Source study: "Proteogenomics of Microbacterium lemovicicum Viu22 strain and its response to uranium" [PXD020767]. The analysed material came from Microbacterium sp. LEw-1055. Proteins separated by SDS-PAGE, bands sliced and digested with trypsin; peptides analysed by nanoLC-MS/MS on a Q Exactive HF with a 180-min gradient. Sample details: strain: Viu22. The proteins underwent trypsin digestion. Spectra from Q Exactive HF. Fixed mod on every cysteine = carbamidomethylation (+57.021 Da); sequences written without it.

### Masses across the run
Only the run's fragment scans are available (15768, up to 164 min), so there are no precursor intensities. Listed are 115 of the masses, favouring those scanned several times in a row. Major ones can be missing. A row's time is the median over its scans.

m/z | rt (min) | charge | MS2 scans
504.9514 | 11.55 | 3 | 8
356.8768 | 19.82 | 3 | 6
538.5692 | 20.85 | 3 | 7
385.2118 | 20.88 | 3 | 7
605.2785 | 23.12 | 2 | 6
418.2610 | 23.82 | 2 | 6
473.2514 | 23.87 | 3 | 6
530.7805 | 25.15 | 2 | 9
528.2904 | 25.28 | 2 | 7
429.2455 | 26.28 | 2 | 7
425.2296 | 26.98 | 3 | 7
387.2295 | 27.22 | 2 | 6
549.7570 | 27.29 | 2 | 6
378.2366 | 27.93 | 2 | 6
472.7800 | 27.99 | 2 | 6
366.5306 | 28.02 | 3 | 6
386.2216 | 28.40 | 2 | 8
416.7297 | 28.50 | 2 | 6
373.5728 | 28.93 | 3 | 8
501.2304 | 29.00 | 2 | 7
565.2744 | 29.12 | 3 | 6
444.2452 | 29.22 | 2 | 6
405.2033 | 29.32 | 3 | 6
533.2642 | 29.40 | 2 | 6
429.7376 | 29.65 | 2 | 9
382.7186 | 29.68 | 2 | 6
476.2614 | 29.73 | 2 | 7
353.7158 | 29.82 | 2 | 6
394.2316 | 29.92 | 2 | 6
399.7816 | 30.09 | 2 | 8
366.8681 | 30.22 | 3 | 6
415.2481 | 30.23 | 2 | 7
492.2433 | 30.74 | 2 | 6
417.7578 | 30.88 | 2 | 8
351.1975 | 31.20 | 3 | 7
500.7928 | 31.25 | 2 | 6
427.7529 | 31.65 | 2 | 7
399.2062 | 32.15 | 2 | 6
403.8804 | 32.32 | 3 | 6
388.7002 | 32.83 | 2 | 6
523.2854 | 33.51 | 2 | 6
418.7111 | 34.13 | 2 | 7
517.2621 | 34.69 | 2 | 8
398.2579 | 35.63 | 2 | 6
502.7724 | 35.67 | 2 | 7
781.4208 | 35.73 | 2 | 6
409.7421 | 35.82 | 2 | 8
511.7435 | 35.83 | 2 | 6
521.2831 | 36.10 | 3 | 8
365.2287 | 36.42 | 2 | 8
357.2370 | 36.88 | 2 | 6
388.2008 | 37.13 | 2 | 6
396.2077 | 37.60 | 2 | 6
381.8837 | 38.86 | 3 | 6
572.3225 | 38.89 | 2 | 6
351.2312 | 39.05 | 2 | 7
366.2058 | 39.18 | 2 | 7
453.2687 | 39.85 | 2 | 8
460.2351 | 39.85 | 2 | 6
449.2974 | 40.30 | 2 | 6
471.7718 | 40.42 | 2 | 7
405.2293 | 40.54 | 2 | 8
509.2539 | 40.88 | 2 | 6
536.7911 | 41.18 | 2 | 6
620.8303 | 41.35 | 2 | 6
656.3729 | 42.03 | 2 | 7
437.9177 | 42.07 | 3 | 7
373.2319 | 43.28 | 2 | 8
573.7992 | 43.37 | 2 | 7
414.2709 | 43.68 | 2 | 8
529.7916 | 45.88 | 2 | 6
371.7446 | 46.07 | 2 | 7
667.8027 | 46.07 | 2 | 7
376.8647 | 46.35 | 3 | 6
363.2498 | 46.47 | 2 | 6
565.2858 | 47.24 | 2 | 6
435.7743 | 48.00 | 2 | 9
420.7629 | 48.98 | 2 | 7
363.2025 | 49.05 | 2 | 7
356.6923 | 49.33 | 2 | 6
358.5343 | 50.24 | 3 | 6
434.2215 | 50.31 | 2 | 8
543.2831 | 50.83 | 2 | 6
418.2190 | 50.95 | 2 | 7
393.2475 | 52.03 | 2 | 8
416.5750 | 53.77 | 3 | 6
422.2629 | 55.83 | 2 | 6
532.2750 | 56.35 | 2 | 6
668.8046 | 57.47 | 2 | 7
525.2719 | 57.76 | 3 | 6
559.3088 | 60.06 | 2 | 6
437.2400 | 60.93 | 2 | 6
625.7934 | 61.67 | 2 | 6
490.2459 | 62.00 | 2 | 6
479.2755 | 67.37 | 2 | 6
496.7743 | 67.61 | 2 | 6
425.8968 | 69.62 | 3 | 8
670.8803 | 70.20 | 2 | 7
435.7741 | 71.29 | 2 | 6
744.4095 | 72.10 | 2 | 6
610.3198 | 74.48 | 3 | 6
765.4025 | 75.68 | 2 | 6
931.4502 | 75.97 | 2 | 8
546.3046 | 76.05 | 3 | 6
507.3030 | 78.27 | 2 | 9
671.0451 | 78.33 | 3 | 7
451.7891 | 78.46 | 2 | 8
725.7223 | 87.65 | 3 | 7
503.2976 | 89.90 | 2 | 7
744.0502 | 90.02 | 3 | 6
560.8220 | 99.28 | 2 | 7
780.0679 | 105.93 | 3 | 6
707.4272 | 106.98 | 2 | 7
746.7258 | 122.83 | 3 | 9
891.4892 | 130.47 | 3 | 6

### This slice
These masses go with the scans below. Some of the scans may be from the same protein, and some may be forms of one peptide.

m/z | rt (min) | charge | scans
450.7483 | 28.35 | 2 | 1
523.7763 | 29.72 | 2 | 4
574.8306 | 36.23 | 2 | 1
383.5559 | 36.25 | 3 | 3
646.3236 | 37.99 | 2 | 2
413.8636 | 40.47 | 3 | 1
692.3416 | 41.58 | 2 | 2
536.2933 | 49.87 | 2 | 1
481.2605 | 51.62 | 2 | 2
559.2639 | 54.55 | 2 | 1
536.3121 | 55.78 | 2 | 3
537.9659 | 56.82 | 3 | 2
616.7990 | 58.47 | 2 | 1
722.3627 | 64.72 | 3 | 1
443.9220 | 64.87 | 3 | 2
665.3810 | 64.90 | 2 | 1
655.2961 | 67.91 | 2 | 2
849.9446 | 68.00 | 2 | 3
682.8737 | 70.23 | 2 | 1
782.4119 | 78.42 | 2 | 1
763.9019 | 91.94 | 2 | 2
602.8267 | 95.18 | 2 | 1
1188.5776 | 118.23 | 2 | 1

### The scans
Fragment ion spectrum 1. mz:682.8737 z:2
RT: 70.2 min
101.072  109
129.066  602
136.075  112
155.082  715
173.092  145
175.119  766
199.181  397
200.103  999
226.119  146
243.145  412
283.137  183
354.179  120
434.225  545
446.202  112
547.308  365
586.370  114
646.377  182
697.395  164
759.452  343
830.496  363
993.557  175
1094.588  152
Top candidate: AGAATYALVIGTEK
Probability: 0.99
Labelled peaks:
mz,ion
101.072,a2
129.066,b2
136.075,imm(Y)
155.082,internal-AT-H2O
173.092,internal-AT
200.103,b3
354.179,b5-H2O
434.225,y4
547.308,y5
646.377,y6
759.452,y7
830.496,y8
993.557,y9

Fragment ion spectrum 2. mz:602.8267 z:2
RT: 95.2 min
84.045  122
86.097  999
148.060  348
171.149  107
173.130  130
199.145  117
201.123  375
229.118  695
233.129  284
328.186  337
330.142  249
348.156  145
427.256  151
Top candidate: VEVVVAPYSLE
Probability: 0.90
Labelled peaks:
mz,ion
84.045,imm(E-H2O)
86.097,imm(L/I)
148.060,y1
171.149,internal-VV-CO
199.145,internal-VV
201.123,a2
229.118,b2
328.186,b3
330.142,internal-PYS-H2O
348.156,internal-PYS
427.256,b4

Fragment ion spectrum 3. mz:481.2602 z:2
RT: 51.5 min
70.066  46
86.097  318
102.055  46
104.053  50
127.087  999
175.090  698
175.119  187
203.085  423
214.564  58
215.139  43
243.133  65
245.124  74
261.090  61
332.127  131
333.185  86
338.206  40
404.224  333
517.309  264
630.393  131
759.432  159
Top candidate: AMELIAASR
Probability: 0.99
Source protein: ATP synthase gamma chain (atpG, A0A2T7WWV3, Microbacterium testaceum)
Labelled peaks:
mz,ion
86.097,imm(L/I)
102.055,imm(E)
104.053,imm(M)
175.090,a2
175.119,y1
203.085,b2
215.139,internal-EL-CO
243.133,internal-EL
245.124,y2-NH3
261.090,internal-ME
332.127,b3
333.185,y3
404.224,y4
517.309,y5
630.393,y6
759.432,y7

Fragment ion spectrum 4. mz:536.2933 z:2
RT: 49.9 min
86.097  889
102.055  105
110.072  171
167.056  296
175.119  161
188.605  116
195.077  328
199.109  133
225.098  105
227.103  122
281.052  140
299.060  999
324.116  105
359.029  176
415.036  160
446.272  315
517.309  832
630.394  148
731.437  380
Top candidate: NPETIASAIR
Probability: 0.99
Source protein: Threonine synthase (NS220_16735, A0A147ET49, Microbacterium testaceum)
Labelled peaks:
mz,ion
86.097,imm(L/I)
102.055,imm(E)
175.119,y1
195.077,b2-NH3
199.109,internal-PE-CO
227.103,internal-PE
324.116,b3-NH3
446.272,y4
517.309,y5
630.394,y6
731.437,y7

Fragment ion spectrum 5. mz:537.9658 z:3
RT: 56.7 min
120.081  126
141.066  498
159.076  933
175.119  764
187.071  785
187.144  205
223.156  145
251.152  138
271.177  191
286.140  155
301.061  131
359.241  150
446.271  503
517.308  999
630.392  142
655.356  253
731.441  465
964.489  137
Relative to scan 4, this peptide measures about 540.30 Da heavier. Recurring here: that scan's y1, y4, y5, y6 and y7.
Top candidate: GEVVRNPETIASAIR
Probability: 0.99
Labelled peaks:
mz,ion
159.076,a2
175.119,y1
187.071,b2
271.177,y2-NH3
286.140,b3
359.241,y3
446.271,y4
517.308,y5
630.392,y6
655.356,b6
731.441,y7
964.489,b9-H2O

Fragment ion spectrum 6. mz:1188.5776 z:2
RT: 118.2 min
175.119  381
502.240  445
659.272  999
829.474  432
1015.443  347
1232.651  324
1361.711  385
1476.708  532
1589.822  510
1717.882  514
Top candidate: ASFSHEQLDENFAAALEEIVR
Probability: 0.90
Labelled peaks:
mz,ion
175.119,y1
659.272,b6
829.474,y7
1015.443,b9
1232.651,y11
1361.711,y12
1476.708,y13
1589.822,y14
1717.882,y15

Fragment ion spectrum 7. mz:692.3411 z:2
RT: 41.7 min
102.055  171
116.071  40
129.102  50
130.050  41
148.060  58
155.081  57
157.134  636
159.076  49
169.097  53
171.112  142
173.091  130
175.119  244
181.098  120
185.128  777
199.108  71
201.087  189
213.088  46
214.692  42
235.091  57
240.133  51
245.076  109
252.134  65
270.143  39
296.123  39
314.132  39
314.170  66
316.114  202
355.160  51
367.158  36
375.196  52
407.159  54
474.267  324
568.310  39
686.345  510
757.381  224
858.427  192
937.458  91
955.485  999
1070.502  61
Top candidate: IAEDPTAPDVAER
Probability: 0.99
Labelled peaks:
mz,ion
102.055,imm(E)
155.081,internal-TA-H2O
157.134,a2
169.097,internal-AP
171.112,internal-VA
173.091,internal-TA
175.119,y1
181.098,internal-PT-H2O
185.128,b2
199.108,internal-PT
201.087,internal-AE
213.088,internal-DP
245.076,internal-ED
252.134,internal-PTA-H2O
270.143,internal-PTA
296.123,internal-DPT-H2O
314.132,internal-DPT
314.170,b3
316.114,internal-AED
375.196,y3
474.267,y4
686.345,y6
757.381,y7
858.427,y8
937.458,y9-H2O
955.485,y9
1070.502,y10

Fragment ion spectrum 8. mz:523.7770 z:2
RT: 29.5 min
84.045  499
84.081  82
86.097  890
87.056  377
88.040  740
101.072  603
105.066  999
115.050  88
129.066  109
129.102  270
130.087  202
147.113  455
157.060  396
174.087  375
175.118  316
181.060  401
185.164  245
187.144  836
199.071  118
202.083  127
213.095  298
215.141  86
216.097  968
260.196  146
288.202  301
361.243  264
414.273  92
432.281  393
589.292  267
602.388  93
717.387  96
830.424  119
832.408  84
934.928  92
Top candidate: NSQDAVATLK
Probability: 0.99
Source protein: Small ribosomal subunit protein uS7 (rpsG, A0A2K2XT58, Microbacterium testaceum)
Labelled peaks:
mz,ion
84.045,imm(Q-NH3)
84.081,imm(K-NH3)
86.097,imm(L/I)
87.056,a1
88.040,imm(D)
101.072,imm(Q)
129.102,y1-H2O
130.087,y1-NH3
147.113,y1
174.087,a2
202.083,b2
260.196,y2
361.243,y3
414.273,y4-H2O
432.281,y4
602.388,y6

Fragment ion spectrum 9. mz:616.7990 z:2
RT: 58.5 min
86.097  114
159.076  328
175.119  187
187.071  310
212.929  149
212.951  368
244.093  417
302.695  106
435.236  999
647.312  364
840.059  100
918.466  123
Top candidate: DAGATGLPDPYR
Probability: 0.99
Labelled peaks:
mz,ion
86.097,imm(L/I)
159.076,a2
175.119,y1
187.071,b2
244.093,b3
435.236,y3
647.312,y5
918.466,y8

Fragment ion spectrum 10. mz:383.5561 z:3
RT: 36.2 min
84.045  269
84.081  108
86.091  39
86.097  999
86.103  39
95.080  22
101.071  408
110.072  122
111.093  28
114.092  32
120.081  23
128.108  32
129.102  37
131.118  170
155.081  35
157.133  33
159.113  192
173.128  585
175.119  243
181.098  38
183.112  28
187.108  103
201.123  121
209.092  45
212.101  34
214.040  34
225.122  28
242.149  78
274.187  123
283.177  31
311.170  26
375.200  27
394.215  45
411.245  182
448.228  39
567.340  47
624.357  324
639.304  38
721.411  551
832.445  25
Top candidate: VSIQPGGVHVR
Probability: 0.99
Labelled peaks:
mz,ion
84.045,imm(Q-NH3)
86.097,imm(L/I)
101.071,imm(Q)
110.072,imm(H)
155.081,internal-PG
159.113,a2
173.128,internal-SI-CO
175.119,y1
183.112,internal-SI-H2O
187.108,b2
201.123,internal-SI
212.101,internal-PGG
242.149,internal-IQ
274.187,y2
311.170,internal-PGGV
411.245,y3
448.228,internal-PGGVH
567.340,y5
624.357,y6
721.411,y7
832.445,y8-NH3

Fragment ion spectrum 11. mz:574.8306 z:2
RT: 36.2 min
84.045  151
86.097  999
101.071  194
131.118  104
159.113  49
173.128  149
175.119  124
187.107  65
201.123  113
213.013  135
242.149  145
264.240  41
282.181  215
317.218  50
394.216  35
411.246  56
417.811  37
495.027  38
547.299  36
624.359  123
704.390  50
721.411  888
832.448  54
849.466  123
The same neutral mass as scan 10, in a different charge state and at about the same time. Recurring here: that scan's b2, y1, y3, y6 and y7.
Top candidate: VSIQPGGVHVR
Probability: 0.99
Labelled peaks:
mz,ion
84.045,imm(Q-NH3)
86.097,imm(L/I)
101.071,imm(Q)
159.113,a2
173.128,internal-SI-CO
175.119,y1
187.107,b2
201.123,internal-SI
242.149,internal-IQ
282.181,b3-H2O
394.216,y3-NH3
411.246,y3
547.299,internal-PGGVHV
624.359,y6
704.390,y7-NH3
721.411,y7
832.448,y8-NH3
849.466,y8

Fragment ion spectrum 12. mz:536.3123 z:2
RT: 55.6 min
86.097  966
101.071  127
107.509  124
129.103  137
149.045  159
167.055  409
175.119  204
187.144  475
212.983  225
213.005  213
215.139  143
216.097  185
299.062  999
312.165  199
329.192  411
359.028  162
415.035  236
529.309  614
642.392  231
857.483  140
Top candidate: LTSQISLPGR
Probability: 0.99
Source protein: Ribonuclease E (NS220_00840, A0A147F1D5, Microbacterium testaceum)
Labelled peaks:
mz,ion
86.097,imm(L/I)
101.071,imm(Q)
175.119,y1
187.144,a2
215.139,b2
216.097,internal-SQ
312.165,y3-NH3
329.192,y3
529.309,y5
642.392,y6
857.483,y8

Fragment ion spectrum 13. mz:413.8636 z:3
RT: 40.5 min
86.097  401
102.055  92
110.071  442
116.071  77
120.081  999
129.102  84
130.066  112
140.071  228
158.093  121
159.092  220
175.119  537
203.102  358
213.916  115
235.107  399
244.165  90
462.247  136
Top candidate: TEFREDTWR
Probability: 0.90
Labelled peaks:
mz,ion
102.055,imm(E)
120.081,imm(F)
158.093,y1-NH3
159.092,imm(W)
175.119,y1
203.102,a2
462.247,y3

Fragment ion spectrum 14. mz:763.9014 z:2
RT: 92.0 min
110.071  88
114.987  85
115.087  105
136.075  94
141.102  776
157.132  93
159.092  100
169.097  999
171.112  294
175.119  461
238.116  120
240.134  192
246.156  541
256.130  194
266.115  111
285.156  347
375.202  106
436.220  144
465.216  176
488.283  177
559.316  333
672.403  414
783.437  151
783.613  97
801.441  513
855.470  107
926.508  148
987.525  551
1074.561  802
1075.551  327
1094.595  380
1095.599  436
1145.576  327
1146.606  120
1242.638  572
Top candidate: IGNPASWELALEAR
Probability: 0.99
Source protein: Threonine synthase (NS220_16735, A0A147ET49, Microbacterium testaceum)
Labelled peaks:
mz,ion
141.102,internal-PA-CO
159.092,imm(W)
169.097,internal-PA
171.112,b2
175.119,y1
238.116,internal-PAS-H2O
246.156,y2
256.130,internal-PAS
285.156,b3
375.202,y3
436.220,b5-NH3
488.283,y4
559.316,y5
672.403,y6
783.437,y7-H2O
801.441,y7
987.525,y8
1074.561,y9
1145.576,y10
1242.638,y11

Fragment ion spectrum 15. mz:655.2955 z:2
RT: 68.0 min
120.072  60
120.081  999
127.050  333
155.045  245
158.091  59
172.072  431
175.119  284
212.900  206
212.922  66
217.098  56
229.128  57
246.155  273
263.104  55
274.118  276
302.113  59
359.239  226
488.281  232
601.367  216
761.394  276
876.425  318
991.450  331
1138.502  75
Top candidate: GNFDDCLEIAR
Probability: 0.99
Source protein: Threonine synthase (NS220_16735, A0A147ET49, Microbacterium testaceum)
Labelled peaks:
mz,ion
120.081,imm(F)
155.045,b2-NH3
158.091,y1-NH3
172.072,b2
175.119,y1
229.128,y2-NH3
246.155,y2
263.104,internal-FD
302.113,b3-NH3
359.239,y3
488.281,y4
601.367,y5
761.394,y6
876.425,y7
991.450,y8
1138.502,y9

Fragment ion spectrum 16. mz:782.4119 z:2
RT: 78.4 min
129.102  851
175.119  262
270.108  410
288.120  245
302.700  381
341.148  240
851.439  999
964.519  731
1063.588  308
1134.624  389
Top candidate: DATAAAVLSANYVAAR
Probability: 0.90
Labelled peaks:
mz,ion
175.119,y1
270.108,b3-H2O
288.120,b3
341.148,b4-H2O
851.439,y8
964.519,y9
1063.588,y10
1134.624,y11

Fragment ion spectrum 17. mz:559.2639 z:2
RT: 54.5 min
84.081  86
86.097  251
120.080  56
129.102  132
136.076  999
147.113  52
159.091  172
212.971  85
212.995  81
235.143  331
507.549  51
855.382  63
Top candidate: YVETYWEK
Probability: 0.90
Labelled peaks:
mz,ion
84.081,imm(K-NH3)
129.102,y1-H2O
136.076,imm(Y)
147.113,y1
159.091,imm(W)
235.143,a2
855.382,y6

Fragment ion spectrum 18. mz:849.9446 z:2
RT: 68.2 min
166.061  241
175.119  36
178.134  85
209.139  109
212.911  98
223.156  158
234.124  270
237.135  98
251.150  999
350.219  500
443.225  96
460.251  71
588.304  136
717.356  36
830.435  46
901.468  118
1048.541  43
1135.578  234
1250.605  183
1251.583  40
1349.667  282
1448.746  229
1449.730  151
Top candidate: LHVVDSFAIEGAPSTR
Probability: 0.99
Labelled peaks:
mz,ion
175.119,y1
209.139,internal-HV-CO
223.156,a2
237.135,internal-HV
251.150,b2
350.219,b3
443.225,y4-NH3
460.251,y4
588.304,y6
717.356,y7
830.435,y8
901.468,y9
1048.541,y10
1135.578,y11
1250.605,y12
1349.667,y13
1448.746,y14

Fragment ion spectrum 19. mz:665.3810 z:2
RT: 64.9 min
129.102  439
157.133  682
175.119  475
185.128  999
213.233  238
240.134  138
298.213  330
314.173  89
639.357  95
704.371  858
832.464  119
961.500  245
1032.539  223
Top candidate: ALLAEKPFGIDR
Probability: 0.99
Source protein: Oxidoreductase (NS220_16510, A0A147ET72, Microbacterium testaceum)
Labelled peaks:
mz,ion
157.133,a2
175.119,y1
185.128,b2
298.213,b3
314.173,internal-LAE
704.371,y6
832.464,y7
961.500,y8
1032.539,y9

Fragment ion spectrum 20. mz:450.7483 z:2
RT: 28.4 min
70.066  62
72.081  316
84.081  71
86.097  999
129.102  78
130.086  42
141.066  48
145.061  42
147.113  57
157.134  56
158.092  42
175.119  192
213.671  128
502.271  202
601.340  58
Top candidate: ADLVANAAR
Probability: 0.80
Labelled peaks:
mz,ion
72.081,imm(V)
86.097,imm(L/I)
158.092,y1-NH3
175.119,y1
502.271,y5
601.340,y6

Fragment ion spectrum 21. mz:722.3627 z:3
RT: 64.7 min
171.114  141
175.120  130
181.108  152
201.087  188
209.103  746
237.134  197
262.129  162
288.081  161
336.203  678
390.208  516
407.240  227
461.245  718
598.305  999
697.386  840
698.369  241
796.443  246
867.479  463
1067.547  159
Top candidate: VVHAAYGLDGDAEAVVHAGTGR
Probability: 0.99
Labelled peaks:
mz,ion
171.114,internal-GL
175.120,y1
181.108,internal-HA-CO
201.087,internal-AE
209.103,internal-HA
237.134,internal-VH
288.081,internal-DGD
336.203,b3
390.208,y4
407.240,b4
461.245,y5
598.305,y6
698.369,b7
796.443,y8
867.479,y9
1067.547,y11

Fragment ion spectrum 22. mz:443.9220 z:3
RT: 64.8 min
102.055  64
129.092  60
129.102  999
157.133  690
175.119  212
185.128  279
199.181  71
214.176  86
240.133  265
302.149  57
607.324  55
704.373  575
Same neutral mass as scan 19, at another charge and at about the same time. The peaks in common include scan 19's b2, y1 and y6.
Top candidate: ALLAEKPFGIDR
Probability: 0.90
Source protein: Oxidoreductase (NS220_16510, A0A147ET72, Microbacterium testaceum)
Labelled peaks:
mz,ion
102.055,imm(E)
157.133,a2
175.119,y1
185.128,b2
302.149,internal-PFG
607.324,y5
704.373,y6

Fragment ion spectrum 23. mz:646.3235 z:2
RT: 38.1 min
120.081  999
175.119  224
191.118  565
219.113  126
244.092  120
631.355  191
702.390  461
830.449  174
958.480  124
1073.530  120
Top candidate: AFDQQATNLQR
Probability: 0.99
Labelled peaks:
mz,ion
120.081,imm(F)
175.119,y1
191.118,a2
219.113,b2
244.092,internal-DQ
631.355,y5
702.390,y6
830.449,y7
1073.530,y9

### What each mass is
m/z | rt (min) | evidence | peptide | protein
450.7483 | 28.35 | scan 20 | ADLVANAAR (uncertain) | -
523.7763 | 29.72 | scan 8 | NSQDAVATLK | rpsG
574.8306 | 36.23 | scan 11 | VSIQPGGVHVR | -
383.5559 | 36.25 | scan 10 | VSIQPGGVHVR | -
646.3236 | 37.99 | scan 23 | AFDQQATNLQR | -
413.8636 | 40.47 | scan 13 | TEFREDTWR | -
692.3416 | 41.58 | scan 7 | IAEDPTAPDVAER | -
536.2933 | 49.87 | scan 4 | NPETIASAIR | Threonine synthase (A0A147ET49)
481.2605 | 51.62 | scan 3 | AMELIAASR | atpG
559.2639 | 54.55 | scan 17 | YVETYWEK | -
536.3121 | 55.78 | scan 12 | LTSQISLPGR | Ribonuclease E (A0A147F1D5)
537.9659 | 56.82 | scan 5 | GEVVRNPETIASAIR | -
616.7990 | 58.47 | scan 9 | DAGATGLPDPYR | -
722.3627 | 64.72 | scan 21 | VVHAAYGLDGDAEAVVHAGTGR | -
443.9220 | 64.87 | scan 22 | ALLAEKPFGIDR | Oxidoreductase (A0A147ET72)
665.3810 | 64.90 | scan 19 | ALLAEKPFGIDR | Oxidoreductase (A0A147ET72)
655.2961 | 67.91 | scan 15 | GNFDDCLEIAR | Threonine synthase (A0A147ET49)
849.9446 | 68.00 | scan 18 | LHVVDSFAIEGAPSTR | -
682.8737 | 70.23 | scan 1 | AGAATYALVIGTEK | -
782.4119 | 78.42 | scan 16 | DATAAAVLSANYVAAR | -
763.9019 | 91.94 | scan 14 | IGNPASWELALEAR | Threonine synthase (A0A147ET49)
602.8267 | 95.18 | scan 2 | VEVVVAPYSLE | -
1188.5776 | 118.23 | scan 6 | ASFSHEQLDENFAAALEEIVR | -

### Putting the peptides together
- Scans 4, 14 and 15: 3 peptides of Threonine synthase (NS220_16735, A0A147ET49, Microbacterium testaceum). These scans cover residues 133-143 and 234-257 of its 360 residues.